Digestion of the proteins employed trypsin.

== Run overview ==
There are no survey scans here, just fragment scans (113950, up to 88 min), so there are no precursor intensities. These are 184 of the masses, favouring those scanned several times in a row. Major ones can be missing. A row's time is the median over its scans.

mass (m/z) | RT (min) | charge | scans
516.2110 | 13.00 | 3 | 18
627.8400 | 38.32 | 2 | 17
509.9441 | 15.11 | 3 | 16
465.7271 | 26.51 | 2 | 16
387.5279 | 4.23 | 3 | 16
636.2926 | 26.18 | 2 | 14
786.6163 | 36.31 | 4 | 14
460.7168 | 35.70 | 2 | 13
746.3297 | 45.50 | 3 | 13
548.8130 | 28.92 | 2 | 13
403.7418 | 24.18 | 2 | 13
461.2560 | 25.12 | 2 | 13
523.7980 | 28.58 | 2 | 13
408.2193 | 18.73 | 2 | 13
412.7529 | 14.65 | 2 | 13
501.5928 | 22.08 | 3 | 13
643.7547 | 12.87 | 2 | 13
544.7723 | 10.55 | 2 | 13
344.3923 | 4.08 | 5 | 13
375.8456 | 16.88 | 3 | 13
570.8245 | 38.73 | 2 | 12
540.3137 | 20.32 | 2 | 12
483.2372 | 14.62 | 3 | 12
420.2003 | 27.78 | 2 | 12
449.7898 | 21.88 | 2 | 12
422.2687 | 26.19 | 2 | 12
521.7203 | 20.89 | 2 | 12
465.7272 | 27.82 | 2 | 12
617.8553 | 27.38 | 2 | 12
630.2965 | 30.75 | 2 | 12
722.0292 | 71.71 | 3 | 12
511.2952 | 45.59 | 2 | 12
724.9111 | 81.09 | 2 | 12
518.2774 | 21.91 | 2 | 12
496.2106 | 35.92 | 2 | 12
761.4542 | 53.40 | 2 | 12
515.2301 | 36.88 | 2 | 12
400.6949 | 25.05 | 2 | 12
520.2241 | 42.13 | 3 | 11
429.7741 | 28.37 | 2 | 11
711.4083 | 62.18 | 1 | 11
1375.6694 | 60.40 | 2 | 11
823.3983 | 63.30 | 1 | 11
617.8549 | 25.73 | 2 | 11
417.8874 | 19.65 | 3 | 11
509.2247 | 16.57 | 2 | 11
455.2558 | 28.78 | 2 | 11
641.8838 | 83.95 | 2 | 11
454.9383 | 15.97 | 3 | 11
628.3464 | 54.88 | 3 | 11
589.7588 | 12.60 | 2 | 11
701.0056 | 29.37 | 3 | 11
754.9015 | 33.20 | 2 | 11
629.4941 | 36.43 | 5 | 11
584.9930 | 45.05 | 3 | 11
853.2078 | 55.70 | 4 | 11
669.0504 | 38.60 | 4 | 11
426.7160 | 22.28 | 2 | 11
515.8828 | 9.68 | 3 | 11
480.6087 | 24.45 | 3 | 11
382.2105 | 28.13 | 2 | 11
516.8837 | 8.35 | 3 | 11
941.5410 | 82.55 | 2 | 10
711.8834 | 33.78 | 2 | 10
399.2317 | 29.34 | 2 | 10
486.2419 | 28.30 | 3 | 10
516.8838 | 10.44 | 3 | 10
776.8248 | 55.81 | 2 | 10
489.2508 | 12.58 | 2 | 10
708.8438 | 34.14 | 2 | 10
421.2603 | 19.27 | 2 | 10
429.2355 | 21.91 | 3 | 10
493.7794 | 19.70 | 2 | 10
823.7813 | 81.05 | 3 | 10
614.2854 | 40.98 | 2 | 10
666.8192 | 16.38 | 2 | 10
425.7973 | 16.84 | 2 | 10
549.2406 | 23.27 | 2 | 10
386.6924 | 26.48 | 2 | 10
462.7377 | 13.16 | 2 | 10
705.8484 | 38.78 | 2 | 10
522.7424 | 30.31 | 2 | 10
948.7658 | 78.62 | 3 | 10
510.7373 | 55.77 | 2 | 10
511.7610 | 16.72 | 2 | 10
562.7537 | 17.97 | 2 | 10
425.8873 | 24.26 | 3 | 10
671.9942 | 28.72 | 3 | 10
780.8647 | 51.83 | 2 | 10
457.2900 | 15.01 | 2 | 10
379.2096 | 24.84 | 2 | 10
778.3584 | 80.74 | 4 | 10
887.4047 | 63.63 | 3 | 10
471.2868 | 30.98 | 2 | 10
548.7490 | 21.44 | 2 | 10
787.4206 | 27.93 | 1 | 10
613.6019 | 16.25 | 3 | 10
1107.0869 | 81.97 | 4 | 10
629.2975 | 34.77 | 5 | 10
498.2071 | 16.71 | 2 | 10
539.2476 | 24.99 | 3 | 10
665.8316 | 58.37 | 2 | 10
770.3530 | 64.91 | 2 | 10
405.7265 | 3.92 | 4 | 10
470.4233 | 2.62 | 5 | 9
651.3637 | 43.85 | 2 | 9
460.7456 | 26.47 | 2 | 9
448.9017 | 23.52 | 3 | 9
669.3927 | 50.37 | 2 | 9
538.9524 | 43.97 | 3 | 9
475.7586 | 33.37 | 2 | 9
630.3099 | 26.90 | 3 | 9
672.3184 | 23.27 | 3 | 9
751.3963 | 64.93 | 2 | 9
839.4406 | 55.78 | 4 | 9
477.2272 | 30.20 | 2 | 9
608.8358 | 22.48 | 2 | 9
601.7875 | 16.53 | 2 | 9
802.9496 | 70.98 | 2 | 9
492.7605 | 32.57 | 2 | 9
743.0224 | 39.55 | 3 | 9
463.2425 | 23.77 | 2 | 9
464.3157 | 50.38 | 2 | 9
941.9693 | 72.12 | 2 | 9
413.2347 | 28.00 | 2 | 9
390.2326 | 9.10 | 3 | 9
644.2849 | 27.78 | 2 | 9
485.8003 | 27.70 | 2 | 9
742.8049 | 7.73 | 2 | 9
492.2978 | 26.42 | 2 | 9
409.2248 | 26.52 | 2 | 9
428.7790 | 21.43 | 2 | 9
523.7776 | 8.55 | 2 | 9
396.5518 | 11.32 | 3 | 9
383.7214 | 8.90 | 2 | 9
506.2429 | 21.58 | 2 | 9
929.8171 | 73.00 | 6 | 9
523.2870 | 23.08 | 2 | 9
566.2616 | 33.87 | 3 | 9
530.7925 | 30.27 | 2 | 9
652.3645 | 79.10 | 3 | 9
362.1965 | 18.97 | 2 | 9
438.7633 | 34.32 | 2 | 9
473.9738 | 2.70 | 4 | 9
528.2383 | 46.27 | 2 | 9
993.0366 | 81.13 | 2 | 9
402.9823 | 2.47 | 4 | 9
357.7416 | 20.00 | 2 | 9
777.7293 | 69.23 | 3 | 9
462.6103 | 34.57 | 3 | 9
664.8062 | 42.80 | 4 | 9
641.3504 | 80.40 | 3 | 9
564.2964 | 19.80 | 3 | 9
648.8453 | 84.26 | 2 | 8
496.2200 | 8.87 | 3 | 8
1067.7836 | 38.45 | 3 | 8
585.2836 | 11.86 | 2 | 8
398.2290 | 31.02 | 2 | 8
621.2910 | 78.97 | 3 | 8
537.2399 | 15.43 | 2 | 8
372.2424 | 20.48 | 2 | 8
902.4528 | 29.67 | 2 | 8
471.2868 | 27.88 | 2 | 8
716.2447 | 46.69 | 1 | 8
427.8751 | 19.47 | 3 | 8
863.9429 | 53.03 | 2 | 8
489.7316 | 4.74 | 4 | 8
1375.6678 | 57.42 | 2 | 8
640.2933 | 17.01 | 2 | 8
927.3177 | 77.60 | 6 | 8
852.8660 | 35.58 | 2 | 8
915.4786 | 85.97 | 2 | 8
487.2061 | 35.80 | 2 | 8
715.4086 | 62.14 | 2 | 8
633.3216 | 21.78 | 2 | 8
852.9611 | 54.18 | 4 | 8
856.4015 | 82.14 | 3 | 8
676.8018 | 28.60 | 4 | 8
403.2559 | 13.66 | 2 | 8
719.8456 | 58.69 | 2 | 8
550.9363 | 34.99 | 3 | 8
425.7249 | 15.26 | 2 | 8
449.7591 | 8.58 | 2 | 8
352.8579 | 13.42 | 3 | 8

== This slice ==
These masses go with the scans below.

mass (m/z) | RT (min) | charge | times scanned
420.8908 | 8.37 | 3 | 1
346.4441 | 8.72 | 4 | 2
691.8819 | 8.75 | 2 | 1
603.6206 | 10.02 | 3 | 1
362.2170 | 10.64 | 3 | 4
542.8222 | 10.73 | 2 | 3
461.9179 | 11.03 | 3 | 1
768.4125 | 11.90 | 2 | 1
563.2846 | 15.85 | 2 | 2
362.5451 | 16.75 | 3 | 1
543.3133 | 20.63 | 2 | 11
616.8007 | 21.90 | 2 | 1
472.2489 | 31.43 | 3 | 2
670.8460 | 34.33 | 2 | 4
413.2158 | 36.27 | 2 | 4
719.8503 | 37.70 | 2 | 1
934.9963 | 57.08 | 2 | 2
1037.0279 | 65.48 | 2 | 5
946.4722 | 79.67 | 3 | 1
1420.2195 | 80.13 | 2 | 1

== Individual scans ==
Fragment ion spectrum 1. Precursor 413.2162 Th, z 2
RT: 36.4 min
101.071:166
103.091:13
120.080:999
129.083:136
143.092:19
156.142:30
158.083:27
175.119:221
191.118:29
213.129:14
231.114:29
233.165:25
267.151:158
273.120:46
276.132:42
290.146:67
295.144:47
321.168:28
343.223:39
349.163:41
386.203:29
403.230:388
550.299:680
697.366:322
What each peak is:
m/z 101.071: a2
m/z 120.080: immonium F
m/z 175.119: y1
m/z 267.151: int FF-CO
m/z 273.120: y2-NH3
m/z 276.132: b3
m/z 290.146: y2
m/z 295.144: int FF
m/z 386.203: y3-NH3
m/z 403.230: y3
m/z 550.299: y4
m/z 697.366: y5
Potential peptides: {"GAFFLDR": "secure"}

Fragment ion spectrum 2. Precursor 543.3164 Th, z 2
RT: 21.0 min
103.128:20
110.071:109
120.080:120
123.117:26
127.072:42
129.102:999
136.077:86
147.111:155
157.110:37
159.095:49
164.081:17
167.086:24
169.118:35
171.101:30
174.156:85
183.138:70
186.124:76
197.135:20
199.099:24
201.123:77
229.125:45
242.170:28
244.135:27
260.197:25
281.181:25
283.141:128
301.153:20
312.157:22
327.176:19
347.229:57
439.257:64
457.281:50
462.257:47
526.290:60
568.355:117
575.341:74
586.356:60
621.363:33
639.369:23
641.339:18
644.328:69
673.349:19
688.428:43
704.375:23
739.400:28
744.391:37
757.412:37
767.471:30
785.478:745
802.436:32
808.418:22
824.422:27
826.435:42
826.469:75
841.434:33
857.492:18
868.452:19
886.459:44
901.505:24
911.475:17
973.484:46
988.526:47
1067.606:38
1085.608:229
What each peak is:
m/z 129.102: y1-H2O
m/z 147.111: y1
m/z 260.197: y2
m/z 283.141: b3-H2O
m/z 301.153: b3
m/z 347.229: y3
m/z 439.257: int PILD
m/z 462.257: y4
m/z 526.290: int PILDS
m/z 575.341: y5
m/z 639.369: int PILDSI
m/z 688.428: y6
m/z 739.400: b7
m/z 767.471: y7-H2O
m/z 785.478: y7
m/z 808.418: b8-H2O
m/z 826.435: b8
Potential peptides: {"N(+0.98)GKPILDSIK": "secure"}

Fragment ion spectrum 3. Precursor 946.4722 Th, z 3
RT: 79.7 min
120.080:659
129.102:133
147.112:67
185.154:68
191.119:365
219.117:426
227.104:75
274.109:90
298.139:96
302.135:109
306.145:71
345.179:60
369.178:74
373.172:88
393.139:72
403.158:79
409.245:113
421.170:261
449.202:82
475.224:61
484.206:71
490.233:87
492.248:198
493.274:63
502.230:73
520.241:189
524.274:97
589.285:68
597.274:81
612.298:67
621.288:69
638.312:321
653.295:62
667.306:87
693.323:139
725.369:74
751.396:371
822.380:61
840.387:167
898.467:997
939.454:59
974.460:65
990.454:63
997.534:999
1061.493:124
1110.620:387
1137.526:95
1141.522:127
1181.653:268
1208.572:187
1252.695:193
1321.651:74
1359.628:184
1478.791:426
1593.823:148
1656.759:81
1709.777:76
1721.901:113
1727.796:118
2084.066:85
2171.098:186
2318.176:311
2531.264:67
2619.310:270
What each peak is:
m/z 120.080: immonium F
m/z 129.102: y1-H2O
m/z 147.112: y1
m/z 191.119: a2
m/z 227.104: int PE
m/z 298.139: int PEA
m/z 302.135: int SDV
m/z 306.145: b3
m/z 369.178: int PEAA
m/z 373.172: int ASDV
m/z 393.139: int NDY
m/z 403.158: b4-H2O
m/z 409.245: y3
m/z 421.170: b4
m/z 449.202: int SDVF
m/z 490.233: int FIND
m/z 492.248: a5
m/z 502.230: b5-H2O
m/z 520.241: b5
m/z 524.274: y4
m/z 621.288: y5-NH3
m/z 638.312: y5
m/z 667.306: b6
m/z 751.396: y6
m/z 898.467: y7
m/z 997.534: y8
m/z 1110.620: y9
m/z 1181.653: y10
m/z 1252.695: y11
m/z 1359.628: b12
m/z 1478.791: y13
m/z 1593.823: y14
m/z 1656.759: b15
m/z 1709.777: b16-H2O
m/z 1721.901: y15
m/z 1727.796: b16
m/z 2084.066: y18
m/z 2171.098: y19
m/z 2318.176: y20
m/z 2619.310: y23
Potential peptides: {"FASDVFSTNFKDPEAAIVFINDYVK": "secure"}

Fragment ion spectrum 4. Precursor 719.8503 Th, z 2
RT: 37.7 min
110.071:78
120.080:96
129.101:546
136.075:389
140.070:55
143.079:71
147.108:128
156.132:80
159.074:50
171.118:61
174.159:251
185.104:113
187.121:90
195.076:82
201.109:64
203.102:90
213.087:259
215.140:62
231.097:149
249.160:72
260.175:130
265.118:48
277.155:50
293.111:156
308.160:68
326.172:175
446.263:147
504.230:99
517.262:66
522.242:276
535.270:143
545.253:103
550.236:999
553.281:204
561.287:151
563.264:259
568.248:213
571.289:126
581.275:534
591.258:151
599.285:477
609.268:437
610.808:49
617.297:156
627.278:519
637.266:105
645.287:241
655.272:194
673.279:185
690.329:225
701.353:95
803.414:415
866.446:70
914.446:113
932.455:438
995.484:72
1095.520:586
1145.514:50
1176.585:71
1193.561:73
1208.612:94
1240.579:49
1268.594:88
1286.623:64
What each peak is:
m/z 129.101: y1-H2O
m/z 136.075: immonium Y
m/z 203.102: a2
m/z 213.087: b2-H2O
m/z 231.097: b2
m/z 326.172: b3-H2O
m/z 446.263: y4
m/z 561.287: y5
m/z 690.329: y6
m/z 803.414: y7
m/z 914.446: y8-H2O
m/z 932.455: y8
m/z 1095.520: y9
m/z 1208.612: y10
Potential peptides: {"ETIYELEDGELK": "secure"}

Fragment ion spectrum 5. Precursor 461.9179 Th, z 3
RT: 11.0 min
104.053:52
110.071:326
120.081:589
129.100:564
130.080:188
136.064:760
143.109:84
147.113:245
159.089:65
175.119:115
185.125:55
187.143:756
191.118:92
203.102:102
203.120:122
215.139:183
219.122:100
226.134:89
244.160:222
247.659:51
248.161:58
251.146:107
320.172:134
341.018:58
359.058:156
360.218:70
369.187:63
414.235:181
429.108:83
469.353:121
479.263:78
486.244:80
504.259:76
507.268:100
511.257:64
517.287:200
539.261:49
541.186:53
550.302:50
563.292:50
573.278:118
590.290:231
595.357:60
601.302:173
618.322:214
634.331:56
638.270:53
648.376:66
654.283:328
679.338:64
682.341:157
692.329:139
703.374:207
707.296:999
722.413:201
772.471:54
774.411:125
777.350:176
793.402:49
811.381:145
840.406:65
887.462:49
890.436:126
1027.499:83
What each peak is:
m/z 110.071: immonium H
m/z 147.113: y1
m/z 247.659: y4++
m/z 320.172: b2
m/z 486.244: b4-H2O
m/z 504.259: b4
m/z 573.278: b5-H2O
m/z 722.413: y6
m/z 777.350: b7
m/z 890.436: b8
m/z 1027.499: b9
Potential peptides: {"RYPSSAN(+0.98)LHLPK": "secure"}

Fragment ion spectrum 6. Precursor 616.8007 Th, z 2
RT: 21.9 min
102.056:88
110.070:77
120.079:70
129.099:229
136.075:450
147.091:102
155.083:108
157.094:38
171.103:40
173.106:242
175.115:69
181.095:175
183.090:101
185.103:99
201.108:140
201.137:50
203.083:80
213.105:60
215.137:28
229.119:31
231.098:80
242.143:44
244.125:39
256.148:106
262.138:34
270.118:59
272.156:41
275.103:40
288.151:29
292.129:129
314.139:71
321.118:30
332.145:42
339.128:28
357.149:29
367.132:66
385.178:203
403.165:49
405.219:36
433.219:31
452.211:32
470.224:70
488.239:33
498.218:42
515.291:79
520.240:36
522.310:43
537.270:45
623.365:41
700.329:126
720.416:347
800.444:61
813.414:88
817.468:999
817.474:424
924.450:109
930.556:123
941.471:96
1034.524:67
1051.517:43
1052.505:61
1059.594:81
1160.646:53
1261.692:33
What each peak is:
m/z 120.079: immonium F
m/z 136.075: immonium Y
m/z 262.138: y2
m/z 275.103: b2-NH3
m/z 292.129: b2
m/z 403.165: b3-NH3
m/z 520.240: y4-NH3
m/z 537.270: y4
m/z 700.329: y5
m/z 813.414: y6
m/z 924.450: y7-NH3
m/z 941.471: y7
m/z 1051.517: y8-H2O
m/z 1052.505: y8-NH3
Potential peptides: {"YQQLYQFDK": "secure"}
Apparently also in the isolation window: EASDIATTELPPTHPIR/3 at m/z 616.66, with y5 623.365, y6 720.416, y7 817.468, y8 930.556, y9 1059.594, y10 1160.646, y11 1261.692

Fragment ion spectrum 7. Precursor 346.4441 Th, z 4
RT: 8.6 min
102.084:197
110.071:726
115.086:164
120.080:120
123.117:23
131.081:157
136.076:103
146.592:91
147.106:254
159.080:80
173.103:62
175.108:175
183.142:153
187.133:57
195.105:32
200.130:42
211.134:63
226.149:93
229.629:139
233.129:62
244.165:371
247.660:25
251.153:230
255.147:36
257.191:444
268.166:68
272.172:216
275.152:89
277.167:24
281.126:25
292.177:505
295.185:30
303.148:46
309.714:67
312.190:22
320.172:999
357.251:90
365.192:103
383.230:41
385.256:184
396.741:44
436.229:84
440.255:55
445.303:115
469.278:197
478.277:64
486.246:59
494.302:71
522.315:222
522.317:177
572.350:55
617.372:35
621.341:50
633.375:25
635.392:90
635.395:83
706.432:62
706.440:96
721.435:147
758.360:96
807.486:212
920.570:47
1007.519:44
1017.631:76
Relative to scan 5, the neutral mass is about 0.98 Da lighter. The peaks in common include that scan's b2 and y4++. Moved by the same mass: that scan's y6 to 721.435.
What each peak is:
m/z 110.071: immonium H
m/z 136.076: immonium Y
m/z 244.165: y2
m/z 247.660: y4++
m/z 292.177: a2
m/z 303.148: b2-NH3
m/z 320.172: b2
m/z 357.251: y3
m/z 365.192: int NLH
m/z 396.741: y7++
m/z 436.229: b8-H2O++
m/z 440.255: y8++
m/z 478.277: int NLHL
m/z 486.246: b4-H2O
m/z 494.302: y4
m/z 721.435: y6
m/z 758.360: b7-H2O
Potential peptides: {"RYPSSANLHLPK": "secure"}

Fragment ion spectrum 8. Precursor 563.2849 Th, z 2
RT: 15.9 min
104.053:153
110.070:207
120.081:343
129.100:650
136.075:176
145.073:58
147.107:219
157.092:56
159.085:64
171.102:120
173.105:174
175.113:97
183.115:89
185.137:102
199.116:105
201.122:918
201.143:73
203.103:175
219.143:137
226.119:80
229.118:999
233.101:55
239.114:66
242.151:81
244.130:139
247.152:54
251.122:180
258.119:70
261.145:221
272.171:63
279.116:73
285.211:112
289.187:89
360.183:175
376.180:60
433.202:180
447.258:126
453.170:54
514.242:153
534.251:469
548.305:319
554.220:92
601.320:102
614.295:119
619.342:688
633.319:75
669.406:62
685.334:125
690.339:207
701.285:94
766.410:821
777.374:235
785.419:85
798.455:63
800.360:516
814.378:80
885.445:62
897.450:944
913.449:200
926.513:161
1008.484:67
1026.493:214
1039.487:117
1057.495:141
What each peak is:
m/z 104.053: immonium M
m/z 120.081: immonium F
m/z 201.122: a2
m/z 229.118: b2
m/z 251.122: int MF-CO
m/z 279.116: int MF
m/z 289.187: y3
m/z 447.258: y5
m/z 548.305: y6
m/z 619.342: y7
m/z 766.410: y8
m/z 897.450: y9
m/z 1008.484: y10-H2O
m/z 1026.493: y10
Potential peptides: {"VEMFATSAAAK": "secure"}
Apparently also in the isolation window: VFTHEADLSGVTGDNK/3 at m/z 563.94, with y4 433.202, y5 534.251, b5 614.295, y6 633.319, b6 685.334, y7 690.339, y8 777.374, b7 800.360, b8 913.449, b10 1057.495

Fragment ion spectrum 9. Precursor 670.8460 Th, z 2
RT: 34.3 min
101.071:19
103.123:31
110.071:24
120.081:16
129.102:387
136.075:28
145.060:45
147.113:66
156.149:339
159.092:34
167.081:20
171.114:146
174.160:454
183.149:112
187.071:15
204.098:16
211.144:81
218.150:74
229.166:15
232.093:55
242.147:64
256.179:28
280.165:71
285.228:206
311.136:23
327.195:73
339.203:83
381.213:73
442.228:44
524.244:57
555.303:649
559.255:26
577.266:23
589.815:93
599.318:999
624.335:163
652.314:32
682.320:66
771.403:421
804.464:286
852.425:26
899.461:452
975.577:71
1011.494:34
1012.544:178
What each peak is:
m/z 101.071: immonium Q
m/z 120.081: immonium F
m/z 129.102: y1-H2O
m/z 136.075: immonium Y
m/z 145.060: b2
m/z 147.113: y1
m/z 204.098: a3
m/z 218.150: y2
m/z 232.093: b3
m/z 311.136: b4-H2O
m/z 339.203: int PLQ
m/z 381.213: y3
m/z 442.228: b5
m/z 555.303: y10++
m/z 589.815: y11-H2O++
m/z 624.335: y6
m/z 771.403: y7
m/z 899.461: y8
m/z 1012.544: y9
Potential peptides: {"SGSPLQFSGVYAK": "secure"}

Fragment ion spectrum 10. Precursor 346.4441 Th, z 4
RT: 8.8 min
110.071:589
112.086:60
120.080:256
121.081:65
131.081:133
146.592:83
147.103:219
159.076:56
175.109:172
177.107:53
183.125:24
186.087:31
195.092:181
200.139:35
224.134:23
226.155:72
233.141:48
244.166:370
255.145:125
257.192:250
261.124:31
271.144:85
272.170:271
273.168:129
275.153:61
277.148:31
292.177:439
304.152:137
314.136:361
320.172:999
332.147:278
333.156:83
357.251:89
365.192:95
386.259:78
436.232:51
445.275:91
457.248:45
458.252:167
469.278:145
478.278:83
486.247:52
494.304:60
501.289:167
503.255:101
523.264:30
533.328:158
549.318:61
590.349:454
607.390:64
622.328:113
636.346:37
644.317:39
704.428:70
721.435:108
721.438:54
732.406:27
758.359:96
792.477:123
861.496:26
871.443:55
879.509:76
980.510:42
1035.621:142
The same precursor as scan 7 and at about the same time. Recurring here: that scan's b2, y2, y3, y4 and y6.
What each peak is:
m/z 110.071: immonium H
m/z 112.086: immonium R-NH3
m/z 226.155: y2-H2O
m/z 244.166: y2
m/z 292.177: a2
m/z 320.172: b2
m/z 357.251: y3
m/z 365.192: int NLH
m/z 436.232: b8-H2O++
m/z 478.278: int NLHL
m/z 486.247: b4-H2O
m/z 494.304: y4
m/z 607.390: y5
m/z 644.317: b6-H2O
m/z 721.435: y6
m/z 758.359: b7-H2O
m/z 792.477: y7
m/z 861.496: y8-H2O
m/z 871.443: b8-H2O
m/z 879.509: y8
Potential peptides: {"RYPSSANLHLPK": "secure"}

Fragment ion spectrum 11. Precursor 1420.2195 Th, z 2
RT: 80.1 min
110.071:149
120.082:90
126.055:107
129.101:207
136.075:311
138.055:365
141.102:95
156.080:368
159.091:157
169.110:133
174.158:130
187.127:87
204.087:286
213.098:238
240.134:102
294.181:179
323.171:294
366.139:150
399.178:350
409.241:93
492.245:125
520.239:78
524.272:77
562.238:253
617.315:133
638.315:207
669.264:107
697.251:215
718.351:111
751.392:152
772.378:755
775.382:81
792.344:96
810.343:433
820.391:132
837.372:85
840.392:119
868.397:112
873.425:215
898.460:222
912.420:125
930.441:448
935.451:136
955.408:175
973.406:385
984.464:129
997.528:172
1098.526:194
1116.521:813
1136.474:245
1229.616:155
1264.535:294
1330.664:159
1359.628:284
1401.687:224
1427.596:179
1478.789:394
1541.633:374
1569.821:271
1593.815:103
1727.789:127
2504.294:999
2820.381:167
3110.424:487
What each peak is:
m/z 120.082: immonium F
m/z 129.101: y1-H2O
m/z 136.075: immonium Y
m/z 409.241: y3
m/z 492.245: a5
m/z 520.239: b5
m/z 524.272: y4
m/z 638.315: y5
m/z 751.392: y6
m/z 837.372: b8-H2O
m/z 898.460: y7
m/z 912.420: b17-NH3++
m/z 997.528: y8
m/z 1116.521: b10
m/z 1359.628: b12
m/z 1478.789: y13
m/z 1593.815: y14
m/z 1727.789: b16
Potential peptides: {"FASDVFSTNFKDPEAAIVFINDYVK via the M+2 peak": "probable"}

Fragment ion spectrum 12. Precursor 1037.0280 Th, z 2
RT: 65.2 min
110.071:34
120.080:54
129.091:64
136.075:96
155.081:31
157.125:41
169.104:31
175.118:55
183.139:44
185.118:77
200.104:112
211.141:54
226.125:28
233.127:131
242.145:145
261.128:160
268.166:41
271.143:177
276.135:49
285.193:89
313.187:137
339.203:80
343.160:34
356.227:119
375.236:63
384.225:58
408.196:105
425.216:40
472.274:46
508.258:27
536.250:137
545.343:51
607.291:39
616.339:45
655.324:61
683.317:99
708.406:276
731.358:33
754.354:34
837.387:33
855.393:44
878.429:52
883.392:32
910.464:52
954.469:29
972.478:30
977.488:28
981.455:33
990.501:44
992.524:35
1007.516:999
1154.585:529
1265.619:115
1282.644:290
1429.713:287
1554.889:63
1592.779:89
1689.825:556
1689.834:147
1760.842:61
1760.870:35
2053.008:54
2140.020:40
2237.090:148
What each peak is:
m/z 120.080: immonium F
m/z 136.075: immonium Y
m/z 175.118: y1
m/z 200.104: int AGA
m/z 271.143: int AGAA
m/z 276.135: int FQ
m/z 285.193: a4
m/z 313.187: b4
m/z 356.227: a5
m/z 375.236: y3
m/z 384.225: b5
m/z 408.196: int PYF
m/z 536.250: int PYFQ
m/z 545.343: y5
m/z 683.317: int PYFQF
m/z 708.406: y6
m/z 910.464: y8
m/z 1007.516: y9
m/z 1154.585: y10
m/z 1265.619: y11-NH3
m/z 1282.644: y11
m/z 1429.713: y12
m/z 1592.779: y13
m/z 1689.825: y14
m/z 1760.870: y15
Potential peptides: {"LAGAAPYFQFPSDYGISLR": "secure"}

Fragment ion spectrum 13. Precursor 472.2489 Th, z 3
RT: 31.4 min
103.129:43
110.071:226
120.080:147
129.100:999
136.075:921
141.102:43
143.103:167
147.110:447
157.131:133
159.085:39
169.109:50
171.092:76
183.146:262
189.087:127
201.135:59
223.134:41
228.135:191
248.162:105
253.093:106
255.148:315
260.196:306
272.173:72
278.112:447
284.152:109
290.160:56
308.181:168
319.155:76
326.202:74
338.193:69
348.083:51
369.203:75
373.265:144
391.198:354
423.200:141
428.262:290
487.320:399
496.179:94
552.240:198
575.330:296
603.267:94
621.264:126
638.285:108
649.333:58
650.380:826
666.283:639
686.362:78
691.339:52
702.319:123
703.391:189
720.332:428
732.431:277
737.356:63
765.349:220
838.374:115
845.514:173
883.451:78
What each peak is:
m/z 110.071: immonium H
m/z 129.100: y1-H2O
m/z 136.075: immonium Y
m/z 260.196: y2
m/z 290.160: b3-H2O
m/z 391.198: int YNL
m/z 423.200: b4
m/z 487.320: y4
m/z 496.179: int HDEN
m/z 552.240: b5
m/z 638.285: a6
m/z 650.380: y5
m/z 666.283: b6
m/z 732.431: y6-NH3
m/z 737.356: a7
m/z 765.349: b7
Potential peptides: {"GLHDENVYNLIK": "secure"}

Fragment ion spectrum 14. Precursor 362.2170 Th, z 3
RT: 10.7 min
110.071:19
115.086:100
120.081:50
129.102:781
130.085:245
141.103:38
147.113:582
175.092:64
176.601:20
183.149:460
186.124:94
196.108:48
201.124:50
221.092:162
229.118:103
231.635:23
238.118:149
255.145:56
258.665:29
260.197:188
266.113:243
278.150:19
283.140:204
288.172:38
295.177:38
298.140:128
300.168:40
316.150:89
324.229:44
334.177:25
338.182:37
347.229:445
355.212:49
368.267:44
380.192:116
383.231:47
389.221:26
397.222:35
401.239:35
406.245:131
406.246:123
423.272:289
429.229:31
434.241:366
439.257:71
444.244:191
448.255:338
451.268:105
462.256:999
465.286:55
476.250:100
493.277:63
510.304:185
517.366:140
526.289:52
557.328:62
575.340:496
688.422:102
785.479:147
Compared with scan 2, the neutral mass is about 0.99 Da lighter. Recurring here: that scan's y1, y2, y3, y4, y5, y6 and y7. Shifted by that mass: that scan's b3 to 300.168.
What each peak is:
m/z 129.102: y1-H2O
m/z 130.085: y1-NH3
m/z 147.113: y1
m/z 186.124: int GK
m/z 201.124: int SI
m/z 229.118: int LD
m/z 231.635: y4++
m/z 260.197: y2
m/z 283.140: b3-NH3
m/z 288.172: y5++
m/z 298.140: int LDS-H2O
m/z 300.168: b3
m/z 316.150: int LDS
m/z 324.229: int PIL
m/z 347.229: y3
m/z 380.192: b4-NH3
m/z 397.222: b4
m/z 439.257: int PILD
m/z 444.244: y4-H2O
m/z 462.256: y4
m/z 493.277: b5-NH3
m/z 510.304: b5
m/z 526.289: int PILDS
m/z 557.328: y5-H2O
m/z 575.340: y5
m/z 688.422: y6
m/z 785.479: y7
Potential peptides: {"NGKPILDSIK": "secure"}

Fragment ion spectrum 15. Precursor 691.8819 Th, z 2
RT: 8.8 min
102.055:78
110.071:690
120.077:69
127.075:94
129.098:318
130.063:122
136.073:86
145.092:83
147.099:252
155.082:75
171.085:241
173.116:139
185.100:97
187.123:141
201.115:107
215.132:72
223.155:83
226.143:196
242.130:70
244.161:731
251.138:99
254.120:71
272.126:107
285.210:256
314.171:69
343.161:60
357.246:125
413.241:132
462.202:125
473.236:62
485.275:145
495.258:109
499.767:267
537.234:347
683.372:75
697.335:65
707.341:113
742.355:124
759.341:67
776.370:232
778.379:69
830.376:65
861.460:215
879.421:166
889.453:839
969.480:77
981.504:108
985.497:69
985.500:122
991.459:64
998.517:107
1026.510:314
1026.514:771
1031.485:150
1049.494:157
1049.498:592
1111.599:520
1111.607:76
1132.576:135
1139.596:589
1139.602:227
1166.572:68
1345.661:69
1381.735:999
Compared with scan 5, the neutral mass is about 0.98 Da lighter. Shifted by that mass: scan 5's b7 to 776.370, b8 to 889.453, b9 to 1026.510.
What each peak is:
m/z 110.071: immonium H
m/z 136.073: immonium Y
m/z 272.126: int PSS
m/z 343.161: int PSSA
m/z 357.246: y3
m/z 683.372: parent-NH3++
m/z 759.341: b7-NH3
m/z 776.370: b7
m/z 861.460: a8
m/z 889.453: b8
m/z 998.517: a9
m/z 1026.510: b9
m/z 1111.599: a10
m/z 1139.596: b10
Potential peptides: {"RYPSSANLHLPK": "probable"}

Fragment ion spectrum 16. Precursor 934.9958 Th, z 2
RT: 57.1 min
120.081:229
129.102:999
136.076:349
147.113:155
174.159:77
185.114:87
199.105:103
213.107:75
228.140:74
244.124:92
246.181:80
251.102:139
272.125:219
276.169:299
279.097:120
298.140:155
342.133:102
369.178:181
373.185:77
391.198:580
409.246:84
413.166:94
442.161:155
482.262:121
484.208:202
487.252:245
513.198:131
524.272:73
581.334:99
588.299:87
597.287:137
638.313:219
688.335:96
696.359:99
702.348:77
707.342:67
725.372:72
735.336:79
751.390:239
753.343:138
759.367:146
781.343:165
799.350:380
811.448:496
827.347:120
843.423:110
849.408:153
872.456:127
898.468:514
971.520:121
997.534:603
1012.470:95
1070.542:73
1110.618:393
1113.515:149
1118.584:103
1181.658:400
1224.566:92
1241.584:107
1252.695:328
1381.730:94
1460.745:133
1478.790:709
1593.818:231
Compared with scan 3, the neutral mass is about 968.42 Da lighter. The peaks in common include that scan's y6, y7, y8, y9, y10, y11, y13 and y14. Moved by the same mass: that scan's b15 to 688.335 (b6 here), b16 to 759.367 (b7 here).
What each peak is:
m/z 120.081: immonium F
m/z 129.102: y1-H2O
m/z 136.076: immonium Y
m/z 147.113: y1
m/z 246.181: y2
m/z 251.102: int DY-CO
m/z 272.125: int EAA
m/z 276.169: b2
m/z 279.097: int DY
m/z 298.140: int PEA
m/z 369.178: int PEAA
m/z 373.185: b3-H2O
m/z 391.198: b3
m/z 409.246: y3
m/z 413.166: int DPEA
m/z 482.262: int PEAAI
m/z 524.272: y4
m/z 581.334: int PEAAIV
m/z 638.313: y5
m/z 688.335: b6
m/z 751.390: y6
m/z 759.367: b7
m/z 872.456: b8
m/z 898.468: y7
m/z 971.520: b9
m/z 997.534: y8
m/z 1110.618: y9
m/z 1118.584: b10
m/z 1181.658: y10
m/z 1252.695: y11
m/z 1381.730: y12
m/z 1460.745: b13
m/z 1478.790: y13
m/z 1593.818: y14
Potential peptides: {"FKDPEAAIVFINDYVK": "secure"}

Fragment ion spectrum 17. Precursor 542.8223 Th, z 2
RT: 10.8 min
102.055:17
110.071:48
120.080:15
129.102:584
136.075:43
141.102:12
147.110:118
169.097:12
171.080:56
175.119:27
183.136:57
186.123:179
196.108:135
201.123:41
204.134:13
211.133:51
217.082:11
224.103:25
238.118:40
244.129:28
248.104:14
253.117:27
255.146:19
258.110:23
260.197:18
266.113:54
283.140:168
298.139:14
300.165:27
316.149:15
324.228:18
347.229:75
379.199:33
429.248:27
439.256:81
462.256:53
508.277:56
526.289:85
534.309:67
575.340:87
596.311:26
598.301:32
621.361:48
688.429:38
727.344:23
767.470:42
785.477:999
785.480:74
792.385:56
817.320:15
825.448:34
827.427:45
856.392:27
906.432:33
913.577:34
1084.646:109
The same neutral mass as scan 14, at another charge and at about the same time. The peaks in common include that scan's b3, y2, y3, y4, y5, y6 and y7.
What each peak is:
m/z 129.102: y1-H2O
m/z 260.197: y2
m/z 283.140: b3-NH3
m/z 298.139: int LDS-H2O
m/z 300.165: b3
m/z 316.149: int LDS
m/z 324.228: int PIL
m/z 347.229: y3
m/z 439.256: int PILD
m/z 462.256: y4
m/z 526.289: int PILDS
m/z 534.309: parent-NH3++
m/z 575.340: y5
m/z 688.429: y6
m/z 767.470: y7-H2O
m/z 785.477: y7
m/z 825.448: b8
m/z 913.577: y8
Potential peptides: {"NGKPILDSIK": "secure"}

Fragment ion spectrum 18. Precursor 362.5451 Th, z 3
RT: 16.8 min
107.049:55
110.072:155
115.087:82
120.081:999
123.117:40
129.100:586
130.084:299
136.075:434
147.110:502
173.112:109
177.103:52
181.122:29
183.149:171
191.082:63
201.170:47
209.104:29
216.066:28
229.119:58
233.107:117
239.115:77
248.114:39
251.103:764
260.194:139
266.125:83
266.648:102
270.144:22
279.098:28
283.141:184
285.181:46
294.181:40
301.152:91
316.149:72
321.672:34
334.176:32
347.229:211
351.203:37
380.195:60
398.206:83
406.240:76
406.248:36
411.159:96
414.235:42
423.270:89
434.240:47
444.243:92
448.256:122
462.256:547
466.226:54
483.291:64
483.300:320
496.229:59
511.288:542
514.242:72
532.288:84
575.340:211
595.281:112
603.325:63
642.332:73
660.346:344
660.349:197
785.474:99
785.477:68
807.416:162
Same neutral mass as scan 2, in a different charge state, but 4 min earlier. Recurring here: scan 2's b3, y2, y3, y4, y5 and y7.
What each peak is:
m/z 260.194: y2
m/z 283.141: b3-H2O
m/z 301.152: b3
m/z 316.149: int LDS
m/z 347.229: y3
m/z 380.195: b4-H2O
m/z 398.206: b4
m/z 444.243: y4-H2O
m/z 462.256: y4
m/z 483.291: a5
m/z 511.288: b5
m/z 575.340: y5
m/z 785.477: y7
Potential peptides: {"N(+0.98)GKPILDSIK": "secure"}

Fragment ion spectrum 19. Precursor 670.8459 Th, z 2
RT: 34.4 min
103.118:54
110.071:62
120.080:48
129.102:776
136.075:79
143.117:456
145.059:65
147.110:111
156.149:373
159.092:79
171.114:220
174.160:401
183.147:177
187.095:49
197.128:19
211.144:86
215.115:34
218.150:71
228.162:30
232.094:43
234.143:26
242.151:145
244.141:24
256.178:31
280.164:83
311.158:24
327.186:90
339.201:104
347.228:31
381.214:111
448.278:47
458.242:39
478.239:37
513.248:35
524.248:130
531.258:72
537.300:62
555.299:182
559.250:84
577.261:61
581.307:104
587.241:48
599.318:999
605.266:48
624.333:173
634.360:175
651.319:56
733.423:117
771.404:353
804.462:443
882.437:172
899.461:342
Same precursor as scan 9 and at about the same time. Shared peaks include scan 9's b3, y1, y2, y3, y6, y7, y8 and y10++.
What each peak is:
m/z 120.080: immonium F
m/z 129.102: y1-H2O
m/z 136.075: immonium Y
m/z 145.059: b2
m/z 147.110: y1
m/z 218.150: y2
m/z 232.094: b3
m/z 339.201: int PLQ
m/z 381.214: y3
m/z 537.300: y5
m/z 555.299: y10++
m/z 624.333: y6
m/z 771.404: y7
m/z 882.437: y8-NH3
m/z 899.461: y8
Potential peptides: {"SGSPLQFSGVYAK": "secure"}

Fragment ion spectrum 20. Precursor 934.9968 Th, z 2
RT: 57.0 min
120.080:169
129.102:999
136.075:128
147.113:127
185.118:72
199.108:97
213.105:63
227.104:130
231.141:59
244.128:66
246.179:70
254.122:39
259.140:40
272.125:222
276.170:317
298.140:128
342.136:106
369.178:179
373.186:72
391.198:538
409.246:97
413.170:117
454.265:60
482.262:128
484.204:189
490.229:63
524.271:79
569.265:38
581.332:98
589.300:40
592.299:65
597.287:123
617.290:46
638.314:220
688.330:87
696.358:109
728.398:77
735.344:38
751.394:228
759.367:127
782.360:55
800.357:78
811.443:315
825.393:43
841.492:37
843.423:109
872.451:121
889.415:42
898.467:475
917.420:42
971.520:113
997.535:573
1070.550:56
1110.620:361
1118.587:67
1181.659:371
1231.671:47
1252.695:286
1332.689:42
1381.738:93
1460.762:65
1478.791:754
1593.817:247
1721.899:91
Same precursor as scan 16 and at about the same time. Recurring here: that scan's y7, y8, y9, y10, y11, y12, y13 and y14.
What each peak is:
m/z 120.080: immonium F
m/z 129.102: y1-H2O
m/z 136.075: immonium Y
m/z 147.113: y1
m/z 199.108: int PE-CO
m/z 227.104: int PE
m/z 244.128: int KD
m/z 246.179: y2
m/z 272.125: int EAA
m/z 276.170: b2
m/z 298.140: int PEA
m/z 369.178: int PEAA
m/z 373.186: b3-H2O
m/z 391.198: b3
m/z 409.246: y3
m/z 482.262: int PEAAI
m/z 490.229: int FIND
m/z 524.271: y4
m/z 581.332: int PEAAIV
m/z 589.300: a5
m/z 617.290: b5
m/z 638.314: y5
m/z 688.330: b6
m/z 751.394: y6
m/z 759.367: b7
m/z 872.451: b8
m/z 898.467: y7
m/z 971.520: b9
m/z 997.535: y8
m/z 1110.620: y9
m/z 1118.587: b10
m/z 1181.659: y10
m/z 1231.671: b11
m/z 1252.695: y11
m/z 1381.738: y12
m/z 1478.791: y13
m/z 1593.817: y14
m/z 1721.899: y15
Potential peptides: {"FKDPEAAIVFINDYVK": "secure"}

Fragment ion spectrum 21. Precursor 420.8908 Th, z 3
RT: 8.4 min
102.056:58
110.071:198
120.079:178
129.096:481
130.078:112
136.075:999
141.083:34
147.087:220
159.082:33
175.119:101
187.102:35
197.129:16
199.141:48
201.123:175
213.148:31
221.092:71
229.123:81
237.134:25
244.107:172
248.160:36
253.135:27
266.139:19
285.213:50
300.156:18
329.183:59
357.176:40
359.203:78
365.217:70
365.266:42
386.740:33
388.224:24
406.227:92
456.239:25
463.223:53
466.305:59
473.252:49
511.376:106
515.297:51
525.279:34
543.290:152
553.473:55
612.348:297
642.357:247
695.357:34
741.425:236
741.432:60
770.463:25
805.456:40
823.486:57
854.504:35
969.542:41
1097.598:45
What each peak is:
m/z 110.071: immonium H
m/z 136.075: immonium Y
m/z 221.092: b2
m/z 237.134: int VH
m/z 248.160: y2
m/z 300.156: int ADI
m/z 357.176: int GADI
m/z 388.224: y4-H2O
m/z 406.227: y4
m/z 525.279: y5-H2O
m/z 543.290: y5
m/z 642.357: y6
m/z 741.425: y7
m/z 854.504: y8
m/z 969.542: y9
m/z 1097.598: y11
Potential peptides: {"YGADIVVHSATK": "secure"}

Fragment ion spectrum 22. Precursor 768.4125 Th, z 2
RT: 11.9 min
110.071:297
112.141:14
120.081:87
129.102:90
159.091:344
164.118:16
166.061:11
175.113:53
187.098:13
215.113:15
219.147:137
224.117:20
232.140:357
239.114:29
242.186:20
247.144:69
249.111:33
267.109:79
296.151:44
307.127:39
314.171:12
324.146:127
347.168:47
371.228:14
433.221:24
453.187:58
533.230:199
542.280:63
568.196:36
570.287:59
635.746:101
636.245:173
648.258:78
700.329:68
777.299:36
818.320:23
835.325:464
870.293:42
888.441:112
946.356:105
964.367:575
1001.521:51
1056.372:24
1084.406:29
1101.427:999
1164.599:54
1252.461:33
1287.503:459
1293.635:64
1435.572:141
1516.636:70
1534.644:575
What each peak is:
m/z 242.186: b2
m/z 371.228: b3
m/z 888.441: y8
m/z 1001.521: y9
m/z 1164.599: y10
m/z 1293.635: y11
Potential peptides: {"LKEYIGTEEPTVR via the M+1 peak": "uncertain"}

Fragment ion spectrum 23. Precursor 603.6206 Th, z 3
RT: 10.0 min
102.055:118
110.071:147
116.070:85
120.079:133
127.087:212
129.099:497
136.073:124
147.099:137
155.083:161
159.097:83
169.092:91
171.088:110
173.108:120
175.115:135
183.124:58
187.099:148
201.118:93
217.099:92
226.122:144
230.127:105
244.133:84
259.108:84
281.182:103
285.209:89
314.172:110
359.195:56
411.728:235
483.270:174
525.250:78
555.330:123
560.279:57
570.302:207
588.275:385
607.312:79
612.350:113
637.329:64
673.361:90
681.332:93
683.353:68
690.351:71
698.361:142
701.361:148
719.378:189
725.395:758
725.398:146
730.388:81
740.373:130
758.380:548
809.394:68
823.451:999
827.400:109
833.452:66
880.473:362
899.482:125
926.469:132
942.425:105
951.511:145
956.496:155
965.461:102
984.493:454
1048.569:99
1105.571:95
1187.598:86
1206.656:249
What each peak is:
m/z 102.055: immonium E
m/z 136.073: immonium Y
m/z 483.270: y4
m/z 570.302: y5
m/z 607.312: b5
m/z 681.332: y6-NH3
m/z 690.351: b6-CH4SO
m/z 698.361: y6
m/z 809.394: y7-H2O
m/z 827.400: y7
m/z 942.425: y8
Potential peptides: {"TKYDVM(+15.99)IDEQSPRPN": "probable"}

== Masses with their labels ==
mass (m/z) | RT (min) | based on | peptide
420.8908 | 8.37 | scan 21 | YGADIVVHSATK
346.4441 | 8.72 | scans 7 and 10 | RYPSSANLHLPK
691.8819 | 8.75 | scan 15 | RYPSSANLHLPK
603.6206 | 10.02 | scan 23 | TKYDVM(+15.99)IDEQSPRPN
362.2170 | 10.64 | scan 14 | NGKPILDSIK
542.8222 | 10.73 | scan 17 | NGKPILDSIK
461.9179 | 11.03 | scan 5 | RYPSSAN(+0.98)LHLPK
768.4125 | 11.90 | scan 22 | LKEYIGTEEPTVR via the M+1 peak (only a guess)
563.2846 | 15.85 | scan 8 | VEMFATSAAAK
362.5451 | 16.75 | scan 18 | N(+0.98)GKPILDSIK
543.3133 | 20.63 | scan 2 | N(+0.98)GKPILDSIK
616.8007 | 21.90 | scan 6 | YQQLYQFDK
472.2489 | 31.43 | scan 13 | GLHDENVYNLIK
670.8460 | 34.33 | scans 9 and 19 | SGSPLQFSGVYAK
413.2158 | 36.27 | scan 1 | GAFFLDR
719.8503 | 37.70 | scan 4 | ETIYELEDGELK
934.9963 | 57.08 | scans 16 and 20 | FKDPEAAIVFINDYVK
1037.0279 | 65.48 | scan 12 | LAGAAPYFQFPSDYGISLR
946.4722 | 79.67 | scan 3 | FASDVFSTNFKDPEAAIVFINDYVK
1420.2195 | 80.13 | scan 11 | FASDVFSTNFKDPEAAIVFINDYVK via the M+2 peak